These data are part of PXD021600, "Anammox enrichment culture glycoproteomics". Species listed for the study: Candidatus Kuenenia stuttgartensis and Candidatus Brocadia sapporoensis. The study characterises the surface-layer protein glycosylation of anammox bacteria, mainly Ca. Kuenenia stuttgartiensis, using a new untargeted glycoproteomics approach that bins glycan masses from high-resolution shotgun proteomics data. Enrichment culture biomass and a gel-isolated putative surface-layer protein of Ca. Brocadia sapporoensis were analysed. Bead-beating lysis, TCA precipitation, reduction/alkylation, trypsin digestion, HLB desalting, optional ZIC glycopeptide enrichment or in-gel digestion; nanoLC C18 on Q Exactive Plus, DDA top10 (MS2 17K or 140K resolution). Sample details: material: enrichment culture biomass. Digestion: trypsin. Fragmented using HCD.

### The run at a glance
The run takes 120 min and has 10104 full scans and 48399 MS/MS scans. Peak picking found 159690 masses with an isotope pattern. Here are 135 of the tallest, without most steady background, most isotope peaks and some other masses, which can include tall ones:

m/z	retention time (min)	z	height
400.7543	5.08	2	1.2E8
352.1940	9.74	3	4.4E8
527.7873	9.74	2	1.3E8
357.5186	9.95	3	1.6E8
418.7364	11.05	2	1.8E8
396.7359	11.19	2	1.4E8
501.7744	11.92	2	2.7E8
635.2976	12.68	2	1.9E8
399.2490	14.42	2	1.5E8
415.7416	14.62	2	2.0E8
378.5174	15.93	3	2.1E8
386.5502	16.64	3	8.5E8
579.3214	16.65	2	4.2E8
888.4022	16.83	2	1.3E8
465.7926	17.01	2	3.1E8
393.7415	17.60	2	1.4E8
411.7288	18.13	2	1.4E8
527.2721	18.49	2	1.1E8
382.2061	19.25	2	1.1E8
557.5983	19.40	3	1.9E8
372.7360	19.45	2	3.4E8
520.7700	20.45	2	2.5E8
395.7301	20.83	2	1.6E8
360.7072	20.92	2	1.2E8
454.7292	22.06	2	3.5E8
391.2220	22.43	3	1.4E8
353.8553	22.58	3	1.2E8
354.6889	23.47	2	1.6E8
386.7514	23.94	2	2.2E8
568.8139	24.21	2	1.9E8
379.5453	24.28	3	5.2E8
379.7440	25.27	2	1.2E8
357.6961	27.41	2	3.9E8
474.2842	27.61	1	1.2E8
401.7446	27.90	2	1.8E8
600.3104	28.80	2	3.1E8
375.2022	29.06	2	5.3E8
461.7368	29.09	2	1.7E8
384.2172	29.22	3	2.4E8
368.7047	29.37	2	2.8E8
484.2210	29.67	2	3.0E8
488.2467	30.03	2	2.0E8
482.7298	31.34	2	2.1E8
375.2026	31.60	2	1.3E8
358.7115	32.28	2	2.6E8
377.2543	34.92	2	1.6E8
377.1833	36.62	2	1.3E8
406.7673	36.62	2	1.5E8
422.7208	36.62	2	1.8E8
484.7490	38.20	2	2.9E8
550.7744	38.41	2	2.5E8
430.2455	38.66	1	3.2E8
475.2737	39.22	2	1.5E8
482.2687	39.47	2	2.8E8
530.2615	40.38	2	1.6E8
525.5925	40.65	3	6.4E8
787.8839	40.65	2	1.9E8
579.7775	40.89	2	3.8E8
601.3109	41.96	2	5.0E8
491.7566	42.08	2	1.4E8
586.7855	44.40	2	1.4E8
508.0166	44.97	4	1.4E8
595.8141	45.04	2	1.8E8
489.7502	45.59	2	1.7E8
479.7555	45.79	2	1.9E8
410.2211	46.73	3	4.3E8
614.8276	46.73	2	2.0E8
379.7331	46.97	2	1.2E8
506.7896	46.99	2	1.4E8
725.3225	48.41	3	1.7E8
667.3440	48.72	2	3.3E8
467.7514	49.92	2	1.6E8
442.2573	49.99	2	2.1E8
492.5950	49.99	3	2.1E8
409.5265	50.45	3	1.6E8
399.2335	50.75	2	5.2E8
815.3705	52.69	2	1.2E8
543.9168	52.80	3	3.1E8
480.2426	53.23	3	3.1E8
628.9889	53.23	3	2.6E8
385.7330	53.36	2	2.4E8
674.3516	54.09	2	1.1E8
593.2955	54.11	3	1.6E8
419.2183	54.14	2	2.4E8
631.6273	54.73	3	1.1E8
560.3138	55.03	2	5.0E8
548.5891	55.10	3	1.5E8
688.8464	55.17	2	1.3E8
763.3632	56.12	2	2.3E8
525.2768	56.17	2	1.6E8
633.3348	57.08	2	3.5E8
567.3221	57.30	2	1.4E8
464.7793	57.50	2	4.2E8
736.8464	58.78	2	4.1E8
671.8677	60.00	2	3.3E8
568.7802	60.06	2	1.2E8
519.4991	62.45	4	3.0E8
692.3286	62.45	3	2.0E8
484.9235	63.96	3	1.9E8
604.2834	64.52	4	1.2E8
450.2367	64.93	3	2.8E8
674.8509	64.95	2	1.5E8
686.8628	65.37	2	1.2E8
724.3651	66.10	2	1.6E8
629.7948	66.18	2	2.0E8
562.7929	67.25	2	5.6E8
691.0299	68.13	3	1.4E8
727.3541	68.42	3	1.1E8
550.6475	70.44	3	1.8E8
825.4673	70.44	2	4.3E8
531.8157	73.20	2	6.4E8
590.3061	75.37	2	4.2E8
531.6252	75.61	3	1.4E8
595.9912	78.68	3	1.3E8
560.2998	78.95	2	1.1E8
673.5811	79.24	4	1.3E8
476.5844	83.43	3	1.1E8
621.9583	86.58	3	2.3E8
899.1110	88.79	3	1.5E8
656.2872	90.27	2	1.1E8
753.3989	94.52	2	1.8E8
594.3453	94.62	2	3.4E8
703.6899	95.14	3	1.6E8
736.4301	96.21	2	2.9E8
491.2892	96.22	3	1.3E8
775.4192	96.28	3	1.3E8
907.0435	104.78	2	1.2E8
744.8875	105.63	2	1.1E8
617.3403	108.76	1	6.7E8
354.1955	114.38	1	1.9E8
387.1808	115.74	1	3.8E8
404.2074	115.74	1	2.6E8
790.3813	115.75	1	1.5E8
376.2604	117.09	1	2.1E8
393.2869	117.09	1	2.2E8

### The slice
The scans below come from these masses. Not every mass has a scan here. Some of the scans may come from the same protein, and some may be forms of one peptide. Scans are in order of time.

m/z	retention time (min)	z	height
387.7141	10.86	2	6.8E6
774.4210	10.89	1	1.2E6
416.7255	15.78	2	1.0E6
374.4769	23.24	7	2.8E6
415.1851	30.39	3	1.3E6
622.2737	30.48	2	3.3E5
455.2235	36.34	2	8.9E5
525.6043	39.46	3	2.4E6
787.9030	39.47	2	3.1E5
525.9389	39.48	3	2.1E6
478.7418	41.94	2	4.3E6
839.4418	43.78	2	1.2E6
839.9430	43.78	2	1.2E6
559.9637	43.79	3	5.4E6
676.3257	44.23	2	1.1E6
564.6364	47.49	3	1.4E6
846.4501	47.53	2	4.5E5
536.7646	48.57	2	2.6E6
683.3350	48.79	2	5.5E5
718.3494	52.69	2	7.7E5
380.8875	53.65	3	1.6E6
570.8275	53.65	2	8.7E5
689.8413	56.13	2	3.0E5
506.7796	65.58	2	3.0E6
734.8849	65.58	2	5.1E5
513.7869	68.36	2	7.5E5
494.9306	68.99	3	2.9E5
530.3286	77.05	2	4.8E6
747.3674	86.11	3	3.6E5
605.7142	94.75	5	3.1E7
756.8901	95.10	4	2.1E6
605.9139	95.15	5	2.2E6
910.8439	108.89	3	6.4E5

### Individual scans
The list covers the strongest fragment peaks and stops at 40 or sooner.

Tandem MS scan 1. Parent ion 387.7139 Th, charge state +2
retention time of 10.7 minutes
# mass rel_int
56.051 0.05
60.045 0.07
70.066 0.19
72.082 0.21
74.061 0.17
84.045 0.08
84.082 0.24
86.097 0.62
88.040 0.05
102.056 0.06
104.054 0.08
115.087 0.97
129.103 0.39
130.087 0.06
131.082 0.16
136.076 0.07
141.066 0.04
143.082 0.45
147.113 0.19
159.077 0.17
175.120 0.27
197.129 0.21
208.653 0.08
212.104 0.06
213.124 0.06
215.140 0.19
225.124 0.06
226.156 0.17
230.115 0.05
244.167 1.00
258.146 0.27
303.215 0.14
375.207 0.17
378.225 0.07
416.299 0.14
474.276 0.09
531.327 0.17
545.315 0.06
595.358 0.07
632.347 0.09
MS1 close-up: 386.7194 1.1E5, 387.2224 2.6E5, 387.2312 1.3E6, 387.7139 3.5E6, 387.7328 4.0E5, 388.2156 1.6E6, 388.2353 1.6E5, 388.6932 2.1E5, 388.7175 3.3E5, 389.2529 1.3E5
Assignments:
y2	244.167
a2	115.087
b2	143.082
y1-H2O	129.103
internal-SAV	258.146
Imm-K-NH3	84.082
Imm-V	72.082
y1	147.113
Imm-P	70.066
y3	375.207
internal-AS	159.077
y2-H2O	226.156
internal-AS-CO	131.082
y4	474.276
y6	632.347
Imm-M	104.054
Imm-S	60.045
y1-NH3	130.087
b3-H2O	212.104
y5	545.315
b3	230.115
internal-AS-H2O	141.066
Peptide call: AASAVMPK
Estimated confidence: high, 99%
Protein: Glutamate synthase (NADPH) large chain (KsCSTR_24380, Q1Q3W5, Kuenenia stuttgartiensis)

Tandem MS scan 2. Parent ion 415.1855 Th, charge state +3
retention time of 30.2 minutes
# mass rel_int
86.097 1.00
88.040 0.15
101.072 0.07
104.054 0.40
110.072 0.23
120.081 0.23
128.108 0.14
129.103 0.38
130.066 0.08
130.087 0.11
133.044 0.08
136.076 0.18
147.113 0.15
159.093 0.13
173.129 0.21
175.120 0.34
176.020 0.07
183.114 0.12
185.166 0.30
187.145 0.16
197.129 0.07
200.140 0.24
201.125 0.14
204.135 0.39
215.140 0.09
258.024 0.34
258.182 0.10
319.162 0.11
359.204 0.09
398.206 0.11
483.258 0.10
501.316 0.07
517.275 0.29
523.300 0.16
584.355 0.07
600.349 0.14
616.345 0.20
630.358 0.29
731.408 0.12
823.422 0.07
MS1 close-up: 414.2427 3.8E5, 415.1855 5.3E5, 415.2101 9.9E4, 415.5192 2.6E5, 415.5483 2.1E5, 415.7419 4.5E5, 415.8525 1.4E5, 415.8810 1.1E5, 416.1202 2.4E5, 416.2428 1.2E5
Assignments:
Imm-M	104.054
y1	175.120
Imm-Y	136.076
y4	523.300
Imm-W	159.093
Imm-C(cam)	133.044
y6	823.422
Peptide call: MC(cam)ENWGYKR
Estimated confidence: fairly high, 90%
Protein: Bacterioferritin (bfr, Q1Q5F8, Kuenenia stuttgartiensis)

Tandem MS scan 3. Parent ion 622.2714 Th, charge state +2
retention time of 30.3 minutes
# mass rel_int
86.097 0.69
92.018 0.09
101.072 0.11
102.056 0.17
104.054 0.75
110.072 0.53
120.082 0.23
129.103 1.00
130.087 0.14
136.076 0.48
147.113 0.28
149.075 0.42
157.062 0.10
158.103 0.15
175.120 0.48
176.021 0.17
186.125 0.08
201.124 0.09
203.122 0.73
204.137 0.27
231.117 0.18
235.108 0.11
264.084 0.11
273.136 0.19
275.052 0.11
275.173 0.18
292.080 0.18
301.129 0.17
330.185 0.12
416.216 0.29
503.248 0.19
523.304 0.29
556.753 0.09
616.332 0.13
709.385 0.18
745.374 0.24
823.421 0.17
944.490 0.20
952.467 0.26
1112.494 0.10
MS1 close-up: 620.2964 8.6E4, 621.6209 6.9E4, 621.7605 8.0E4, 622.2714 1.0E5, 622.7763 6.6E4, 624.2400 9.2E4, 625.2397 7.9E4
Same neutral mass as scan 2, in a different charge state and at about the same time. The peaks in common include that scan's y1, y4 and y6.
Assignments:
Imm-M	104.054
y1	175.120
Imm-Y	136.076
y4	523.304
y7	952.467
b2	292.080
y5	709.385
Imm-E	102.056
y6	823.421
a2	264.084
y8	1112.494
y8++	556.753
Peptide call: MC(cam)ENWGYKR
Estimated confidence: high, 99%
Protein: Bacterioferritin (bfr, Q1Q5F8, Kuenenia stuttgartiensis)

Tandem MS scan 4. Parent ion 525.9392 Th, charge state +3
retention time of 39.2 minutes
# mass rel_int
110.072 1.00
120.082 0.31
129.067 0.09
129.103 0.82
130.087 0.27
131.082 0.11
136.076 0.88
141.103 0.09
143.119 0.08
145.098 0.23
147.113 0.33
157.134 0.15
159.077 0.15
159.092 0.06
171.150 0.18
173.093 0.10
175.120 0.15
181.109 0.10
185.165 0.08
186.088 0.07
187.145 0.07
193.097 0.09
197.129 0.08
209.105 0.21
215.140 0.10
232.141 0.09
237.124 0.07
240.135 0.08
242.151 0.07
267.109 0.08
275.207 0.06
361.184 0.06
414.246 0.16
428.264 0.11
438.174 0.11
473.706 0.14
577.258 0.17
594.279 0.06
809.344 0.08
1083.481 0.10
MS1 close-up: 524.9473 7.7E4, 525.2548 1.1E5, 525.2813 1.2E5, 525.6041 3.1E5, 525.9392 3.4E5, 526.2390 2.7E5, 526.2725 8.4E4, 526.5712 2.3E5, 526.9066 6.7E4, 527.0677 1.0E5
Assignments:
Imm-H	110.072
y1-H2O	129.103
y1	147.113
y1-NH3	130.087
b2	209.105
b8++	473.706
b4	438.174
a2	181.109
b7	809.344
b10++	594.279
Peptide call: HANDLEEHLQQIK picked at isotope +1
Estimated confidence: high, 99%
Protein: Bacterioferritin (bfr, Q1Q5F8, Kuenenia stuttgartiensis)

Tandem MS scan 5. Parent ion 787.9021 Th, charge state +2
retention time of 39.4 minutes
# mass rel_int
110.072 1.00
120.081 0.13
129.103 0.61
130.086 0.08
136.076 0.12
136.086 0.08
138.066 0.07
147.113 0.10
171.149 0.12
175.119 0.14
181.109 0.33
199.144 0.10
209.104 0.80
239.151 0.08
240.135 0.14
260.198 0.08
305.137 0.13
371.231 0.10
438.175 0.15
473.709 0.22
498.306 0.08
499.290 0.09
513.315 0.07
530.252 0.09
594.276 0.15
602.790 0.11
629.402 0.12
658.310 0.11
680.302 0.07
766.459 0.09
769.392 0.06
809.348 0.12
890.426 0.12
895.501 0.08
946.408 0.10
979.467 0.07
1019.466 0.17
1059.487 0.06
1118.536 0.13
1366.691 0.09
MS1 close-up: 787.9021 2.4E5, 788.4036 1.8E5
Assignments:
Imm-H	110.072
b2	209.104
y1-H2O	129.103
a2	181.109
b8++	473.709
b10++	594.276
b4	438.175
b3-H2O	305.137
b7	809.348
y5	629.402
b11++	658.310
b8	946.408
y1	147.113
y3-NH3	371.231
y4-NH3	499.290
y11	1366.691
b9++	530.252
y6	766.459
y4-H2O	498.306
y1-NH3	130.086
y7	895.501
y2	260.198
b6	680.302
b9	1059.487
Peptide call: HANDLEEHLQQIK
Estimated confidence: high, 99%
Protein: Bacterioferritin (bfr, Q1Q5F8, Kuenenia stuttgartiensis)

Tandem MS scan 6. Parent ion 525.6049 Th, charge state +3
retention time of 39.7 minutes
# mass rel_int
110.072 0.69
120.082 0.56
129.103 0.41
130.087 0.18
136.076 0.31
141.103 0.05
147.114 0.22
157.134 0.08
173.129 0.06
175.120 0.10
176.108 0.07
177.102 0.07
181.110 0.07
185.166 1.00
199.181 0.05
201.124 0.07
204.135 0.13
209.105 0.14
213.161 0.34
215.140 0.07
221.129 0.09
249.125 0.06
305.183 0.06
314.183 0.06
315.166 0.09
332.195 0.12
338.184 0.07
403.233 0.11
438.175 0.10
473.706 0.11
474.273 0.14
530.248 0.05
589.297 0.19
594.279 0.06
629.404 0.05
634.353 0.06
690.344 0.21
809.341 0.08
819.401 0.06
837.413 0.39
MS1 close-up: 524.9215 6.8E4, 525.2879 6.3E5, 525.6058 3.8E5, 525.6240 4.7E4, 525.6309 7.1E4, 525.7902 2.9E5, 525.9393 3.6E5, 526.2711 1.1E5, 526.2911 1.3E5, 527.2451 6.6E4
The same neutral mass as scan 5, in a different charge state and at about the same time. Recurring here: that scan's b2, b4, b7, b8++, b9++, b10++, y1 and y5.
Assignments:
Imm-H	110.072
y1-H2O	129.103
y1	147.114
y1-NH3	130.087
b2	209.105
b8++	473.706
b4	438.175
b7	809.341
a2	181.110
b10++	594.279
y5	629.404
b9++	530.248
Peptide call: HANDLEEHLQQIK
Estimated confidence: high, 99%
Protein: Bacterioferritin (bfr, Q1Q5F8, Kuenenia stuttgartiensis)

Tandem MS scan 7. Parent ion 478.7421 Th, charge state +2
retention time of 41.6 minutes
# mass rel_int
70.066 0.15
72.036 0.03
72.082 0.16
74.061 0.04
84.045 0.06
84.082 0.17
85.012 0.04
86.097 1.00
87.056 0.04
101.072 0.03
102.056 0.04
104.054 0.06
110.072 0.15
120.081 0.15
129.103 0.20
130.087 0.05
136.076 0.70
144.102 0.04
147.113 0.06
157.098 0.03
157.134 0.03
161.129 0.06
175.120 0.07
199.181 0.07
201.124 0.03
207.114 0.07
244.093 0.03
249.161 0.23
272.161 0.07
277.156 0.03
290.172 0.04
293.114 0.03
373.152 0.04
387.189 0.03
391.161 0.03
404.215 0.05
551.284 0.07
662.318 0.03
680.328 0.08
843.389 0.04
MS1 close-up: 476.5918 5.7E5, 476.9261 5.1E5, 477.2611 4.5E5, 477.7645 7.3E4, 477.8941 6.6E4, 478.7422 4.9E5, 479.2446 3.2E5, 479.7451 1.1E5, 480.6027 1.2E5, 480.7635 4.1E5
Assignments:
Imm-L/I	86.097
Imm-Y	136.076
a2	249.161
y1-H2O	129.103
Imm-K-NH3	84.082
Imm-F	120.081
y5	680.328
y2-H2O	272.161
y4	551.284
y1	147.113
Imm-E-H2O	84.045
y3	404.215
y1-NH3	130.087
y2	290.172
internal-EFN-H2O	373.152
Imm-E	102.056
y6	843.389
Imm-N	87.056
y5-H2O	662.318
internal-YE	293.114
y3-NH3	387.189
internal-EFN	391.161
b2	277.156
Peptide call: LYEFNE(me)K
Estimated confidence: fairly high, 90%
Protein: Bacterioferritin (bfr, Q1Q5F8, Kuenenia stuttgartiensis)

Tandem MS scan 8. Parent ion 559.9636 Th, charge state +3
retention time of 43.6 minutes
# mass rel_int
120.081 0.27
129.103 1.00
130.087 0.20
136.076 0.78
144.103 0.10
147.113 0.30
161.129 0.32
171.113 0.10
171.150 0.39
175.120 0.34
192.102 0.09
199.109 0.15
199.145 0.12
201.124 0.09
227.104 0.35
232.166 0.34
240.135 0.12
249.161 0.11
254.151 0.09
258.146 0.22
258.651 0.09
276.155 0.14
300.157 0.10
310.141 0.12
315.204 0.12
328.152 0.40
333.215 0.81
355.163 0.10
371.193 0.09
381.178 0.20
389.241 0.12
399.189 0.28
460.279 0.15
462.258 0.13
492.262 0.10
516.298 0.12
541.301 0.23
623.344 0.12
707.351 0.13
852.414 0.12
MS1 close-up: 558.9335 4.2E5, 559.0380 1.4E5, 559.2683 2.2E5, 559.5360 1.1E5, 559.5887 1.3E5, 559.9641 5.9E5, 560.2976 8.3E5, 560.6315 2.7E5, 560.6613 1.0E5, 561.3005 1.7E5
Assignments:
y1-H2O	129.103
Imm-Y	136.076
a2	171.150
y1	147.113
y2-H2O	258.146
y1-NH3	130.087
y4	460.279
y2	276.155
y3	389.241
b2	199.145
y5	623.344
y7	852.414
internal-EQL	371.193
Peptide call: VVKEQLENDYALEK
Estimated confidence: high, 99%
Protein: Bacterioferritin (bfr, Q1Q5F8, Kuenenia stuttgartiensis)

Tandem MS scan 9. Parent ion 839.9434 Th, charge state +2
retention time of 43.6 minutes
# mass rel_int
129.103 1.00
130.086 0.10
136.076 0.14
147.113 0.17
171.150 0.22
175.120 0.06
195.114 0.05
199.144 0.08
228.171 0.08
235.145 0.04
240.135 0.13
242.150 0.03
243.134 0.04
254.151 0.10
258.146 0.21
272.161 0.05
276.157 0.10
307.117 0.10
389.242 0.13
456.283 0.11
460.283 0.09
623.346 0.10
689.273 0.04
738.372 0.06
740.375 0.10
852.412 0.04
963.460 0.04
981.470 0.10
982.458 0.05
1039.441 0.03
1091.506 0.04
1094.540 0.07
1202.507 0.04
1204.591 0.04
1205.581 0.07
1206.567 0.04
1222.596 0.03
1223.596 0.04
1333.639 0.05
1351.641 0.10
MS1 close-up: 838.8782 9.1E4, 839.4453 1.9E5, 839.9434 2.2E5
Assignments:
y1-H2O	129.103
a2	171.150
y2-H2O	258.146
y1	147.113
Imm-Y	136.076
y3	389.242
b4	456.283
y12++	740.375
y8	981.470
y5	623.346
y11	1351.641
y1-NH3	130.086
y2	276.157
y4	460.283
b2	199.144
internal-VK	228.171
y10-NH3	1205.581
y9	1094.540
y6	738.372
y11-H2O	1333.639
y10-H2O	1204.591
y8-H2O	963.460
y10 isotope	1223.596
y7	852.412
internal-LE	243.134
y10	1222.596
internal-QL	242.150
Peptide call: VVKEQLENDYALEK picked at isotope +1
Estimated confidence: high, 99%
Protein: Bacterioferritin (bfr, Q1Q5F8, Kuenenia stuttgartiensis)

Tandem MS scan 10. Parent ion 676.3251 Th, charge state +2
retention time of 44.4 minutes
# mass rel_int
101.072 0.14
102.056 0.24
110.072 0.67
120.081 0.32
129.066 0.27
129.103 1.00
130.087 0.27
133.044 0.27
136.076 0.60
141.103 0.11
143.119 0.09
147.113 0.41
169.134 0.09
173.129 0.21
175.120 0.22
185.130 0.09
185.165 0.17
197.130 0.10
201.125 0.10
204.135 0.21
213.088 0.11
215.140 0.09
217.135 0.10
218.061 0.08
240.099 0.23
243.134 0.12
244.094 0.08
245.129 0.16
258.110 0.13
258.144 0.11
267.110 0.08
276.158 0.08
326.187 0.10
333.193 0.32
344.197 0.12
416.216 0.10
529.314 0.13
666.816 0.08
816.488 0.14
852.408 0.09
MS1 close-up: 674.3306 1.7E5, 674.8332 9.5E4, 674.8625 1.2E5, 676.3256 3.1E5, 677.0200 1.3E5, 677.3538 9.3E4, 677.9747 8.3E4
Against scan 8, this peptide measures about 326.23 Da lighter. Recurring here: scan 8's y1, y2 and y7.
Assignments:
y1-H2O	129.103
Imm-Y	136.076
y1	147.113
y1-NH3	130.087
a1	102.056
b2-H2O	240.099
Imm-Q	101.072
b2	258.110
y2-H2O	258.144
y7	852.408
y2	276.158
Peptide call: EQLENDYALEK
Estimated confidence: fairly high, 90%
Protein: Bacterioferritin (bfr, Q1Q5F8, Kuenenia stuttgartiensis)

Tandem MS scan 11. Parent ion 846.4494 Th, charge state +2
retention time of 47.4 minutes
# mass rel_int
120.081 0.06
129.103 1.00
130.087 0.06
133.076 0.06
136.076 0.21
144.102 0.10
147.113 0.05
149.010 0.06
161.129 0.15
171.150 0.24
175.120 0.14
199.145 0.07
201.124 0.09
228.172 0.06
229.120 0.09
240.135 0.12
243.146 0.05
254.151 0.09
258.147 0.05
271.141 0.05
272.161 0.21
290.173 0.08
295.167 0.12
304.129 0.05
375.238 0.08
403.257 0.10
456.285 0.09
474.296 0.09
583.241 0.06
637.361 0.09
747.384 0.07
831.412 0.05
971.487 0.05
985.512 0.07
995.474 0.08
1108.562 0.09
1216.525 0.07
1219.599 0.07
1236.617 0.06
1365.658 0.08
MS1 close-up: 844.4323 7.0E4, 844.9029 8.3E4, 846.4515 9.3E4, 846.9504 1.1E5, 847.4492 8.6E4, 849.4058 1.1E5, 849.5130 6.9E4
Compared with scan 8, the neutral mass is about 14.02 Da heavier. Recurring here: that scan's b2 and y1. Shifted by that mass: that scan's y2 to 290.173, y3 to 403.257, y4 to 474.296, y5 to 637.361.
Assignments:
y1-H2O	129.103
a2	171.150
Imm-Y	136.076
y2-H2O	272.161
y3	403.257
b4	456.285
y4	474.296
y9	1108.562
y5	637.361
y11	1365.658
y2	290.173
y8	995.474
y12++	747.384
y10-NH3	1219.599
b2	199.145
y10	1236.617
y1-NH3	130.087
y1	147.113
Peptide call: VVKEQLENDYALE(me)K
Estimated confidence: fairly high, 90%
Protein: Bacterioferritin (bfr, Q1Q5F8, Kuenenia stuttgartiensis)

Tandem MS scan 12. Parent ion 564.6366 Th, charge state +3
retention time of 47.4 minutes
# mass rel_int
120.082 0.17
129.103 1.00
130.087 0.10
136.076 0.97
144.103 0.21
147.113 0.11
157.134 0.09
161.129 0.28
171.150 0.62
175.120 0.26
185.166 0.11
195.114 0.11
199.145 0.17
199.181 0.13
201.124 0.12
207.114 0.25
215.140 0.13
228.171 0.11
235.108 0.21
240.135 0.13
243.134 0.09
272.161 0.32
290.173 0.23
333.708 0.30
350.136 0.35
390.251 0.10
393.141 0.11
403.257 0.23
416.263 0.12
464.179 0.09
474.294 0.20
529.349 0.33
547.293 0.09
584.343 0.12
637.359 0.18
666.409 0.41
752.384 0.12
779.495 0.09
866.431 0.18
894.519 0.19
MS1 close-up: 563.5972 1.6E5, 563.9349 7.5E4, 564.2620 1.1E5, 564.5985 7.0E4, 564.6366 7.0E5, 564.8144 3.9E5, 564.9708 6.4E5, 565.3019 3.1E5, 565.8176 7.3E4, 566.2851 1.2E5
The same neutral mass as scan 11, at another charge and at about the same time. The peaks in common include scan 11's b2, y1, y2, y3, y4 and y5.
Assignments:
y1-H2O	129.103
Imm-Y	136.076
a2	171.150
internal-DYA	350.136
y2-H2O	272.161
y3	403.257
y2	290.173
y4	474.294
y5	637.359
y7	866.431
b2	199.145
b5	584.343
y6	752.384
y1	147.113
internal-NDY	393.141
y1-NH3	130.087
internal-NDYA	464.179
Peptide call: VVKEQLENDYALE(me)K
Estimated confidence: fairly high, 90%
Protein: Bacterioferritin (bfr, Q1Q5F8, Kuenenia stuttgartiensis)

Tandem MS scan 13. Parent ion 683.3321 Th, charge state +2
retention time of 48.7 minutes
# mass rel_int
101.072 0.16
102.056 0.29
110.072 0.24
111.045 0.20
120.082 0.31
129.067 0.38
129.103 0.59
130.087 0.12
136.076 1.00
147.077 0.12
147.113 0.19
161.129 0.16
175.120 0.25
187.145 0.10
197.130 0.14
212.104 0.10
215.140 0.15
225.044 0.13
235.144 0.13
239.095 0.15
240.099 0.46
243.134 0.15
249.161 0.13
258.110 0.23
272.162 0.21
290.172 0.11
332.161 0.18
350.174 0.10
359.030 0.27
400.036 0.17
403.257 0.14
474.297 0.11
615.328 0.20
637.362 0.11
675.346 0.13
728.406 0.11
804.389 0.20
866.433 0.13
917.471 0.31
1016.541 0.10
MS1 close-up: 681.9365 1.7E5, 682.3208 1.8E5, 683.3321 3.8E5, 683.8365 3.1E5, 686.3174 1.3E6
Relative to scan 10, the neutral mass is about 14.01 Da heavier. Shared peaks include that scan's b2 and y1. Shifted by that mass: that scan's y2 to 290.172, y7 to 866.433.
Assignments:
Imm-Y	136.076
y1-H2O	129.103
b2-H2O	240.099
a1	102.056
b2	258.110
y2-H2O	272.162
y1	147.113
Imm-Q	101.072
y3	403.257
y7	866.433
y1-NH3	130.087
y2	290.172
y5	637.362
y4	474.297
Peptide call: EQLENDYALE(me)K
Estimated confidence: fairly high, 90%
Protein: Bacterioferritin (bfr, Q1Q5F8, Kuenenia stuttgartiensis)

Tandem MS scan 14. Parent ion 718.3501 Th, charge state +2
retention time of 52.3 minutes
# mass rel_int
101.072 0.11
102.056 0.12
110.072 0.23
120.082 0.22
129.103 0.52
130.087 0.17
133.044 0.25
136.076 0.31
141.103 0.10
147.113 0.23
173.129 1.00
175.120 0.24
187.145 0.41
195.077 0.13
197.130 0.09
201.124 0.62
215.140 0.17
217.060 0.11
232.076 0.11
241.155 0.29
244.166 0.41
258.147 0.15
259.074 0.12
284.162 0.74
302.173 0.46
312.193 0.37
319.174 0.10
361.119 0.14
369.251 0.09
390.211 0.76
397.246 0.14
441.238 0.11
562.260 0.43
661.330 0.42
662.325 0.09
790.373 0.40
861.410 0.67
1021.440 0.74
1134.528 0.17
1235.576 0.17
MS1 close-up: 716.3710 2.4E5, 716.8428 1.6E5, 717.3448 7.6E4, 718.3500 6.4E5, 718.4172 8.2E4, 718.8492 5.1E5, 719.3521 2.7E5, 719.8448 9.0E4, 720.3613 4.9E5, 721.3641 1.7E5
Assignments:
a2	173.129
y4	390.211
b3-H2O	284.162
y10	1021.440
y9	861.410
b2	201.124
b3	302.173
y6	562.260
y7	661.330
internal-IT-CO	187.145
y8	790.373
Imm-C(cam)	133.044
y1	175.120
internal-IT	215.140
y12	1235.576
y11	1134.528
internal-C(cam)AE	361.119
b4-H2O	397.246
Imm-E	102.056
internal-C(cam)A	232.076
y3	319.174
internal-IT-H2O	197.130
Peptide call: SITLC(cam)AEVGDAGSR
Estimated confidence: high, 99%
Protein: Bacterioferritin (bfr, Q1Q5F8, Kuenenia stuttgartiensis)

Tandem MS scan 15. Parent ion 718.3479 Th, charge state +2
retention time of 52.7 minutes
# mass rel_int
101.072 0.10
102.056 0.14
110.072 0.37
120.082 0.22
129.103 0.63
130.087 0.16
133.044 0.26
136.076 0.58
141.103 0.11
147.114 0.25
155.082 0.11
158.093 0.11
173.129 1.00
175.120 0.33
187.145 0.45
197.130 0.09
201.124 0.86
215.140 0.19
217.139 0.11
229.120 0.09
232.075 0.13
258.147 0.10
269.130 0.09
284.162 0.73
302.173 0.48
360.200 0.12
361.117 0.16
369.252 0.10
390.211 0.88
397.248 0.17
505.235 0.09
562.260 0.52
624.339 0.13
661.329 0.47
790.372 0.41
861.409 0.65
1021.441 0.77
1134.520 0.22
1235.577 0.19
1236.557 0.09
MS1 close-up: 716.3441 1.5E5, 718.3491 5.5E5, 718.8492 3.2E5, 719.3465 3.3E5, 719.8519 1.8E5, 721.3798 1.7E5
Same precursor as scan 14 and at about the same time. The peaks in common include that scan's y4, y6, y7, y8, y9, y10, y11 and y12.
Assignments:
a2	173.129
y4	390.211
b2	201.124
y10	1021.441
b3-H2O	284.162
y9	861.409
y6	562.260
b3	302.173
y7	661.329
internal-IT-CO	187.145
y8	790.372
y1	175.120
Imm-C(cam)	133.044
y11	1134.520
internal-IT	215.140
y12	1235.577
b4-H2O	397.248
internal-C(cam)AE	361.117
Imm-E	102.056
internal-C(cam)A	232.075
y1-NH3	158.093
y5	505.235
internal-EV	229.120
internal-IT-H2O	197.130
Peptide call: SITLC(cam)AEVGDAGSR
Estimated confidence: high, 99%
Protein: Bacterioferritin (bfr, Q1Q5F8, Kuenenia stuttgartiensis)

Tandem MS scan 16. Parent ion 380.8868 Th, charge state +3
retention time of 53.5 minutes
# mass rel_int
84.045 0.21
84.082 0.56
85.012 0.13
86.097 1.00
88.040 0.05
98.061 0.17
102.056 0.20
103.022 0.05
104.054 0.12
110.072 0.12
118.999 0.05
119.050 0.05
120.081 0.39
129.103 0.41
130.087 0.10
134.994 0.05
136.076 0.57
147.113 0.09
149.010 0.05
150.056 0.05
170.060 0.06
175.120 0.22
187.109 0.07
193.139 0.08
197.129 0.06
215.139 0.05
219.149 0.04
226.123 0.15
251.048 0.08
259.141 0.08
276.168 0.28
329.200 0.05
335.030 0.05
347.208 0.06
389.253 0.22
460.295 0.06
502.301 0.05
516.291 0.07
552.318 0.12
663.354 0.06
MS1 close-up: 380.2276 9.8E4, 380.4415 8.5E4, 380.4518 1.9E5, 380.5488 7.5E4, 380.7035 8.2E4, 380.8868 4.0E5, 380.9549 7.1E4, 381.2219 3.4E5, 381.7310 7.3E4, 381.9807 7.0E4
Assignments:
Imm-L/I	86.097
Imm-Y	136.076
Imm-K-NH3	84.082
Imm-F	120.081
b2	276.168
y1	175.120
y3	389.253
Imm-E-H2O	84.045
Imm-E	102.056
y4	552.318
b2-NH3	259.141
y5-H2O	663.354
b3	347.208
b4	460.295
internal-IT-H2O	197.129
b3-H2O	329.200
internal-IT	215.139
Peptide call: KFALEYITR
Estimated confidence: high, 99%
Protein: Glutamate synthase (NADPH) large chain (KsCSTR_24380, Q1Q3W5, Kuenenia stuttgartiensis)

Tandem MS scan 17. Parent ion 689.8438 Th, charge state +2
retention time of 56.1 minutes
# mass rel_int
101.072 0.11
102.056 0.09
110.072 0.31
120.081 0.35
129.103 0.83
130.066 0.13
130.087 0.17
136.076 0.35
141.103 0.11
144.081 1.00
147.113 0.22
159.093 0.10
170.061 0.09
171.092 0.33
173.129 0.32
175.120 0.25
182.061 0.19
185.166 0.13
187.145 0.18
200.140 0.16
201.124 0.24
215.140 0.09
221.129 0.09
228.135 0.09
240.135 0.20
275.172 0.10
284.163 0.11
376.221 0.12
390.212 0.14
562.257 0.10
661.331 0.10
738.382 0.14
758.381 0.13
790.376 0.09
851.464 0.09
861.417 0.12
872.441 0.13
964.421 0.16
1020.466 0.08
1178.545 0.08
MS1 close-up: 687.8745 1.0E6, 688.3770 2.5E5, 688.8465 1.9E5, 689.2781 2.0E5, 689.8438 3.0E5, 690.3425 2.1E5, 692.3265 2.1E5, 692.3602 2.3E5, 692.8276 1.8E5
Relative to scan 15, this peptide measures about 57.01 Da lighter. The peaks in common include that scan's b2, y1, y4, y6, y7, y8 and y9. Shifted by that mass: that scan's y10 to 964.421, y12 to 1178.545.
Assignments:
a2	173.129
y1	175.120
b2	201.124
y10	964.421
y4	390.212
y9	861.417
b3-H2O	284.163
y6	562.257
y7	661.331
y8	790.376
Imm-E	102.056
y12	1178.545
Peptide call: SITLCAEVGDAGSR
Estimated confidence: fairly high, 90%
Protein: Bacterioferritin (bfr, Q1Q5F8, Kuenenia stuttgartiensis)

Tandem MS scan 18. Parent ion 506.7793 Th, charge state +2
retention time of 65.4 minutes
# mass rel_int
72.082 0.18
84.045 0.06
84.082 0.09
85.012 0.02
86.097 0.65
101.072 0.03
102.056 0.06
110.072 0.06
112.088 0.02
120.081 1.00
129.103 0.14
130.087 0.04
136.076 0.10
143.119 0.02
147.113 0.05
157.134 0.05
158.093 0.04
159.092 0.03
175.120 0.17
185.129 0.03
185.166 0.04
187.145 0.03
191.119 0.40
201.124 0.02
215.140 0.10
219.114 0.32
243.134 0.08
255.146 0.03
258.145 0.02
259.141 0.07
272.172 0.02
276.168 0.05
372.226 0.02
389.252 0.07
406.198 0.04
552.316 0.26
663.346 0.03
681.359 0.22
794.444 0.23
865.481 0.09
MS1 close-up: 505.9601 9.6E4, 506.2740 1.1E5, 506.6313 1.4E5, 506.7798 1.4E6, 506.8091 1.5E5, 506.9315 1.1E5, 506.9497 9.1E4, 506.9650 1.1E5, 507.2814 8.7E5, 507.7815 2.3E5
Relative to scan 16, this peptide measures about 128.09 Da lighter. The peaks in common include that scan's y1, y3 and y4. Shifted by that mass: that scan's b3 to 219.114 (b2 here).
Assignments:
Imm-F	120.081
Imm-L/I	86.097
a2	191.119
b2	219.114
y4	552.316
y6	794.444
y5	681.359
y1	175.120
internal-IT	215.140
Imm-Y	136.076
y7	865.481
internal-LE	243.134
y2-NH3	259.141
y3	389.252
Imm-E-H2O	84.045
Imm-E	102.056
y2	276.168
internal-AL-CO	157.134
internal-LEY	406.198
y1-NH3	158.093
internal-AL	185.129
y5-H2O	663.346
internal-IT-CO	187.145
Imm-R-NH3	112.088
y3-NH3	372.226
Peptide call: FALEYITR
Estimated confidence: high, 99%
Protein: Glutamate synthase (NADPH) large chain (KsCSTR_24380, Q1Q3W5, Kuenenia stuttgartiensis)

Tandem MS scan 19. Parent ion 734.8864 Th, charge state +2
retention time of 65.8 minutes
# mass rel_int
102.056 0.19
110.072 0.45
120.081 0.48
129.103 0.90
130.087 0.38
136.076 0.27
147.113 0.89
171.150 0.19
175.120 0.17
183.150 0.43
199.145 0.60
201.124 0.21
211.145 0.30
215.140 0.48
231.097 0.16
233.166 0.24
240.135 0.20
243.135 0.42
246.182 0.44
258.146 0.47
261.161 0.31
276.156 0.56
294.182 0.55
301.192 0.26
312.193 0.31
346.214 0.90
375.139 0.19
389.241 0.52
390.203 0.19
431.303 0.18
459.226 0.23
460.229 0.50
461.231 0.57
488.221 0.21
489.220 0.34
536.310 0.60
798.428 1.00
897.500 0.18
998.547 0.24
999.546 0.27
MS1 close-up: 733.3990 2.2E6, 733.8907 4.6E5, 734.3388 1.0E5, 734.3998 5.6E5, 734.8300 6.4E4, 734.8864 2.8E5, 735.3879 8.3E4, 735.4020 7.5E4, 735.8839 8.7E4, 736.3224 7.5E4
Assignments:
y1-H2O	129.103
y1	147.113
y2	276.156
a2	215.140
y2-H2O	258.146
Imm-H	110.072
b2	243.135
y1-NH3	130.087
a1	102.056
Peptide call: ELLEHILTDEEK
Estimated confidence: fairly high, 90%
Protein: Bacterioferritin (bfr, Q1Q5F8, Kuenenia stuttgartiensis)

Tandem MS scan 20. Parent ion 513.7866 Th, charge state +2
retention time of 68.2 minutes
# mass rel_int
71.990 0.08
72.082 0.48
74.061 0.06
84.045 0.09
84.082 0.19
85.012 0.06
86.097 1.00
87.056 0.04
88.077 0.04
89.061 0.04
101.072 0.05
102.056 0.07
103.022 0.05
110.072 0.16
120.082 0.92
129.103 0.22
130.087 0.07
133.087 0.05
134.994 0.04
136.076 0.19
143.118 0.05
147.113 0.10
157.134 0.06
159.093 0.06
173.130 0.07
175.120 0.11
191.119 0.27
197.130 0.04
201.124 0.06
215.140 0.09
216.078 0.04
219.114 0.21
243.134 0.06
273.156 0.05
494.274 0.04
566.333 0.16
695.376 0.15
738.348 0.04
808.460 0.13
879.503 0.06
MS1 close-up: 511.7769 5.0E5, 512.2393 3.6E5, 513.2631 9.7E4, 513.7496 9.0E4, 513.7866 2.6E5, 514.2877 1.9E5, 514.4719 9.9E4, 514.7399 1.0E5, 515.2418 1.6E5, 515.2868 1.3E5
Assignments:
Imm-L/I	86.097
Imm-F	120.082
a2	191.119
b2	219.114
Imm-Y	136.076
y4	566.333
y5	695.376
y6	808.460
internal-IT	215.140
Imm-E-H2O	84.045
Imm-E	102.056
Imm-T	74.061
internal-LE	243.134
y7	879.503
y2-NH3	273.156
internal-IT-H2O	197.130
Peptide call: FALEYITR(me)
Estimated confidence: low, 40%
Close rivals: FALE(me)YITR, very low, 5%
The doubt is over which residue is modified.
Protein: Glutamate synthase (NADPH) large chain (KsCSTR_24380, Q1Q3W5, Kuenenia stuttgartiensis), if the peptide is right

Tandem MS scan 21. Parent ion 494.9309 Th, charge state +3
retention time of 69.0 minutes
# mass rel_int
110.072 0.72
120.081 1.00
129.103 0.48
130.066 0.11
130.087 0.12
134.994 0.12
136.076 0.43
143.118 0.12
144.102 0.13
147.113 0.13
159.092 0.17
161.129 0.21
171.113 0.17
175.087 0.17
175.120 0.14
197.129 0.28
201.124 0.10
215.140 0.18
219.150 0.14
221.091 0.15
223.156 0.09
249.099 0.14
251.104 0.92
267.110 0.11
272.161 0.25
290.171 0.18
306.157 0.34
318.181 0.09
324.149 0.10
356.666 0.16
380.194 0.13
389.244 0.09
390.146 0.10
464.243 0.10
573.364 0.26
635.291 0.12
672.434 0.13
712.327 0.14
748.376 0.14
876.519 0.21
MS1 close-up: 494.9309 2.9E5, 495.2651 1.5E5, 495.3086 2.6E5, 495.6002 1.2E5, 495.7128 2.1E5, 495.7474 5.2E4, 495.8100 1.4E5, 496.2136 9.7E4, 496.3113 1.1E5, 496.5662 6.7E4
Assignments:
Imm-H	110.072
y1-H2O	129.103
y2-H2O	272.161
y2	290.171
a2	215.140
y6	748.376
y1	147.113
internal-LEH	380.194
y5	635.291
y1-NH3	130.087
Peptide call: ELLEHILTDEE(me)K
Estimated confidence: low, 40%
Protein: Bacterioferritin (bfr, Q1Q5F8, Kuenenia stuttgartiensis), if the peptide is right

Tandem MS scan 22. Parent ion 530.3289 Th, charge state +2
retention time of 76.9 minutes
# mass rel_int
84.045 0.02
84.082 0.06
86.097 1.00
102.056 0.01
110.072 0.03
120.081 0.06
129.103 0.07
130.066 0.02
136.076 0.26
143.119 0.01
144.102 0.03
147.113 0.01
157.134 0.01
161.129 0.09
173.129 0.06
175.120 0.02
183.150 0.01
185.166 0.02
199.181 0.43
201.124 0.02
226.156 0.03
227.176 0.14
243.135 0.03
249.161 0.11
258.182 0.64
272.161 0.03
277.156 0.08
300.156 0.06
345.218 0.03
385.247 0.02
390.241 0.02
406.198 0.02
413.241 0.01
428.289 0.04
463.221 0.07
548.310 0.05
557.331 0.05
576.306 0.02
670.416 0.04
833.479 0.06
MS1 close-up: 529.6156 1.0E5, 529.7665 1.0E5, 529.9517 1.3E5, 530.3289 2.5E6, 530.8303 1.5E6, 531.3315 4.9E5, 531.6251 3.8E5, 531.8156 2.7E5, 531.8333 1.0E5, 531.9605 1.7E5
Assignments: no ion series assigned
Peptide call: no peptide assigned

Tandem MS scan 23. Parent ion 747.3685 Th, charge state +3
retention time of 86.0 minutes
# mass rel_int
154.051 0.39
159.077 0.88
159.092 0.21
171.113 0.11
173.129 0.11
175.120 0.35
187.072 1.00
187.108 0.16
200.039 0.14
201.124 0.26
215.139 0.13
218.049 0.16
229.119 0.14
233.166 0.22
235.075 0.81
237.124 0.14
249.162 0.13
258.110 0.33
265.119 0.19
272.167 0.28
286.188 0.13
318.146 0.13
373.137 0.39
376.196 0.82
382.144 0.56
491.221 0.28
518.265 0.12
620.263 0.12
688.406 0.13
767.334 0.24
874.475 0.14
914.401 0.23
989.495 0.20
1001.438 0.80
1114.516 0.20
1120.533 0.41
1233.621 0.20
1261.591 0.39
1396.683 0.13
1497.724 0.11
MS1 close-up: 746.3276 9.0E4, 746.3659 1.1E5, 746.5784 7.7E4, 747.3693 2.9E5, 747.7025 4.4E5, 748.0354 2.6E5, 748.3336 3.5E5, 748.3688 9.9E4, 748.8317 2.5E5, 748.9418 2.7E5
Assignments:
b2	187.072
a2	159.077
y10	1120.533
b4	373.137
b3	258.110
y11	1233.621
y9	989.495
y8	874.475
y6	688.406
y12	1396.683
y13	1497.724
Peptide call: DAADVTGITYIMDADKAE(me)AQK
Estimated confidence: low, 50%
Close rivals: DAADVTGITYIMDADK(me)AEAQK, very low, 20%; DAADVTGITYIMDADKAEAQK(me), very low, 10%
The doubt is over which residue is modified.
Protein: Glutamate synthase (NADPH) large chain (KsCSTR_24380, Q1Q3W5, Kuenenia stuttgartiensis), if the peptide is right

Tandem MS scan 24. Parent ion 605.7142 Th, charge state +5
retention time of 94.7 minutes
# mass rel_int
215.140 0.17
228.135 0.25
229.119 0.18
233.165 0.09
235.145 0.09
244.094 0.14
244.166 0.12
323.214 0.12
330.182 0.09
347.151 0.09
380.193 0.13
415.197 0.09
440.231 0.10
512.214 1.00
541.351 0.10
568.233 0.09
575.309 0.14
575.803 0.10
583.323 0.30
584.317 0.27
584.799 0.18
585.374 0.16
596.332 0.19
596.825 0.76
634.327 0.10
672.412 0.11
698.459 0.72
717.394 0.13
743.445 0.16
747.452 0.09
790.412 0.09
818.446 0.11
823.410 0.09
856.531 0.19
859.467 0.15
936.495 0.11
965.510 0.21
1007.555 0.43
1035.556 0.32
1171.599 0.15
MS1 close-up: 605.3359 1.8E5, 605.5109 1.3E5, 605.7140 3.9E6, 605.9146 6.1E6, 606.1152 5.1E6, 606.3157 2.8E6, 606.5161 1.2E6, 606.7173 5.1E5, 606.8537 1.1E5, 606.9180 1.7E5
Assignments:
a2	215.140
b6-H2O	717.394
Peptide call: ELLEHILTDEEKHANDLEEHLQQIK
Estimated confidence: low, 60%
Protein: Bacterioferritin (bfr, Q1Q5F8, Kuenenia stuttgartiensis), if the peptide is right

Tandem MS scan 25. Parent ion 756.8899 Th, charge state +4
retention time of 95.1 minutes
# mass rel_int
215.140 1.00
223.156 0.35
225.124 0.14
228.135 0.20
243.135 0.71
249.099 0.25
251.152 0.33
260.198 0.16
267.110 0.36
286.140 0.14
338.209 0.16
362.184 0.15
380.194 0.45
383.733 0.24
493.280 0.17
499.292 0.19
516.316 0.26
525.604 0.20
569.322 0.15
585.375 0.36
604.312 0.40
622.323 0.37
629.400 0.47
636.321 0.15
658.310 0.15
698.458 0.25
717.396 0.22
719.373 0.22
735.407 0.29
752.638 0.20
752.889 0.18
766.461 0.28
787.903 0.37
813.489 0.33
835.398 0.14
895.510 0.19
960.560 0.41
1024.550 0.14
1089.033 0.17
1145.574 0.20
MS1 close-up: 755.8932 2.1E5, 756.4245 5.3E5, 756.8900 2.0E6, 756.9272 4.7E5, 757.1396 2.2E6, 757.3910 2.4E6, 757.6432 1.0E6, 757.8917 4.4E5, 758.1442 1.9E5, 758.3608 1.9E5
Compared with scan 5, this peptide measures about 1449.74 Da heavier. Recurring here: scan 5's y2, y5, y6 and y7.
Assignments:
a2	215.140
b2	243.135
y5	629.400
internal-LEH	380.194
b5-H2O	604.312
b5	622.323
y13++	787.903
internal-EH	267.110
internal-HI-CO	223.156
internal-HI	251.152
b6	735.407
y6	766.461
y4	516.316
internal-EH-H2O	249.099
y6++	383.733
y12++	719.373
b6-H2O	717.396
p-NH3++++	752.638
y19++	1145.574
y13+++	525.604
y7	895.510
y4-NH3	499.292
p-NH3++++ isotope	752.889
y18++	1089.033
internal-LLEH	493.280
y2	260.198
b3-H2O	338.209
y9++	569.322
internal-LEH-H2O	362.184
y8	1024.550
b2-H2O	225.124
Peptide call: ELLEHILTDEEKHANDLEEHLQQIK
Estimated confidence: high, 99%
Protein: Bacterioferritin (bfr, Q1Q5F8, Kuenenia stuttgartiensis)

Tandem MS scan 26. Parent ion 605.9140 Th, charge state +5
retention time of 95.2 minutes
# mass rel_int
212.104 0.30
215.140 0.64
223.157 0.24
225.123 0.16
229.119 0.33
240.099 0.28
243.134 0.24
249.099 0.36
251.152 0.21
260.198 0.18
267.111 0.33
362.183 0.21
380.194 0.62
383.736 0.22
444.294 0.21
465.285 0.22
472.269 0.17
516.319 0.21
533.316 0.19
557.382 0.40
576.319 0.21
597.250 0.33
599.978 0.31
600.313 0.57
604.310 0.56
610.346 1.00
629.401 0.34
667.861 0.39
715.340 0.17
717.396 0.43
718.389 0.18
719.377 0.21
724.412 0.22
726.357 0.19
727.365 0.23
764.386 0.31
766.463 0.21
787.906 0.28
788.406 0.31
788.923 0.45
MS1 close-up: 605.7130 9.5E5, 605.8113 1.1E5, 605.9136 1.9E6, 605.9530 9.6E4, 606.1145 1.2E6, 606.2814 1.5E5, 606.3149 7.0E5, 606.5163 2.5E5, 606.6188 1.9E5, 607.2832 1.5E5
Assignments:
a2	215.140
internal-LEH	380.194
b5-H2O	604.310
b6-H2O	717.396
y5	629.401
y13++ isotope	788.406
y13++	787.906
b2	243.134
internal-HILT	465.285
y6++	383.736
internal-LEH-H2O	362.183
y12++	719.377
y6	766.463
y4	516.319
y18+++	726.357
y2	260.198
b2-H2O	225.123
Peptide call: ELLEHILTDEEKHANDLEEHLQQIK picked at isotope +1
Estimated confidence: fairly high, 90%
Protein: Bacterioferritin (bfr, Q1Q5F8, Kuenenia stuttgartiensis)

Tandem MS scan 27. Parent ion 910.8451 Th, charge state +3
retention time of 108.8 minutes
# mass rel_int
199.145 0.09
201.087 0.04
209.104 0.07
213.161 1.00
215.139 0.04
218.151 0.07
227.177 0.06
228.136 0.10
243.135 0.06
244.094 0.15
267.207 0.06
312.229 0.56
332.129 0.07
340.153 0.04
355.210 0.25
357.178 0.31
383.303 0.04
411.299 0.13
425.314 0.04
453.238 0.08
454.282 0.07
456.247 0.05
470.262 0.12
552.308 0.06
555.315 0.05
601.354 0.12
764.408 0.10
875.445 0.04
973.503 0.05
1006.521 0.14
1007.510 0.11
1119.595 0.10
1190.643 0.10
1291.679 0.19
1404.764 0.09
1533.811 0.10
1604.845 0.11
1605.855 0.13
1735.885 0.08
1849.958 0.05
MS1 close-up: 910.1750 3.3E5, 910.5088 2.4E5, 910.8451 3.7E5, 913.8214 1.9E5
Assignments:
b2	213.161
b3	312.229
internal-LNE	357.178
y3	355.210
y11	1291.679
internal-NE	244.094
y8	1006.521
b4	411.299
y14 isotope	1605.855
internal-LNEL	470.262
y5	601.354
y14	1604.845
y9	1119.595
y10	1190.643
y6	764.408
y13	1533.811
internal-LN	228.136
y12	1404.764
internal-VV	199.145
y15	1735.885
internal-MAE	332.129
y4	454.282
y2	218.151
internal-HA	209.104
internal-EL	243.135
internal-LL	227.177
internal-VLNE	456.247
a4	383.303
internal-IVVL	425.314
y7-NH3	875.445
internal-IT	215.139
internal-AE	201.087
Peptide call: VIVVLNELLMAEITAINQYFVHAK picked at isotope +2
Estimated confidence: medium, 70%
Close rivals: VIVVLN(deam)ELLMAEITAINQYFVHAK picked at isotope +1, very low, 30%
Either deamidation, or the instrument picked a heavier isotope.
Protein: Bacterioferritin (bfr, Q1Q5F8, Kuenenia stuttgartiensis)

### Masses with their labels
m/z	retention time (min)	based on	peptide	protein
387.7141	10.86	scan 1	AASAVMPK	Glutamate synthase (NADPH) large chain (Q1Q3W5)
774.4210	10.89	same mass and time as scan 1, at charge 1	AASAVMPK	Glutamate synthase (NADPH) large chain (Q1Q3W5)
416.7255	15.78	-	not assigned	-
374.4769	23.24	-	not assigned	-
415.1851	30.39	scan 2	MC(cam)ENWGYKR	bfr
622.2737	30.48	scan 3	MC(cam)ENWGYKR	bfr
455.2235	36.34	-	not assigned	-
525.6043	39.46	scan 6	HANDLEEHLQQIK	bfr
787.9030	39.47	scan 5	HANDLEEHLQQIK	bfr
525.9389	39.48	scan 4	HANDLEEHLQQIK picked at isotope +1	bfr
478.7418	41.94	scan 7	LYEFNE(me)K	bfr
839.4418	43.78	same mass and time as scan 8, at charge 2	VVKEQLENDYALEK	bfr
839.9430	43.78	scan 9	VVKEQLENDYALEK picked at isotope +1	bfr
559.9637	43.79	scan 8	VVKEQLENDYALEK	bfr
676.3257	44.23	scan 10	EQLENDYALEK	bfr
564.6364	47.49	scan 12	VVKEQLENDYALE(me)K	bfr
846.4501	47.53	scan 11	VVKEQLENDYALE(me)K	bfr
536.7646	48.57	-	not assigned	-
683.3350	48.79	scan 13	EQLENDYALE(me)K	bfr
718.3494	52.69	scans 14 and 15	SITLC(cam)AEVGDAGSR	bfr
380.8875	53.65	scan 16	KFALEYITR	Glutamate synthase (NADPH) large chain (Q1Q3W5)
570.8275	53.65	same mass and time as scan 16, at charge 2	KFALEYITR	Glutamate synthase (NADPH) large chain (Q1Q3W5)
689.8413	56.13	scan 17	SITLCAEVGDAGSR	bfr
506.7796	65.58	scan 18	FALEYITR	Glutamate synthase (NADPH) large chain (Q1Q3W5)
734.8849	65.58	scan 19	ELLEHILTDEEK	bfr
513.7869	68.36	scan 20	FALEYITR(me) (only a guess)	Glutamate synthase (NADPH) large chain (Q1Q3W5), if the peptide is right
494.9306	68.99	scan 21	ELLEHILTDEE(me)K (only a guess)	bfr, if the peptide is right
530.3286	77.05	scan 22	not assigned	-
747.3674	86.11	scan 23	DAADVTGITYIMDADKAE(me)AQK (uncertain)	Glutamate synthase (NADPH) large chain (Q1Q3W5), if the peptide is right
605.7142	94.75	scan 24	ELLEHILTDEEKHANDLEEHLQQIK (uncertain)	bfr, if the peptide is right
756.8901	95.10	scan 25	ELLEHILTDEEKHANDLEEHLQQIK	bfr
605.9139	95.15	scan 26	ELLEHILTDEEKHANDLEEHLQQIK picked at isotope +1	bfr
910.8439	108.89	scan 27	VIVVLNELLMAEITAINQYFVHAK picked at isotope +2 (uncertain)	bfr

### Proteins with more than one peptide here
- Scans 1, 16 and 18: 3 peptides of Glutamate synthase (NADPH) large chain (KsCSTR_24380, Q1Q3W5, Kuenenia stuttgartiensis). These scans cover residues 484-492 and 561-568 of its 579 residues. Scans 20 and 23 may belong here too.
- Scans 2, 3, 4, 5, 6, 7, 8, 9, 10, 11, 12, 13, 14, 15, 17, 19, 25, 26 and 27: 9 peptides of Bacterioferritin (bfr, Q1Q5F8, Kuenenia stuttgartiensis). These scans cover residues 7-46, 81-94 and 103-141 of its 158 residues. Scans 21 and 24 may belong here too.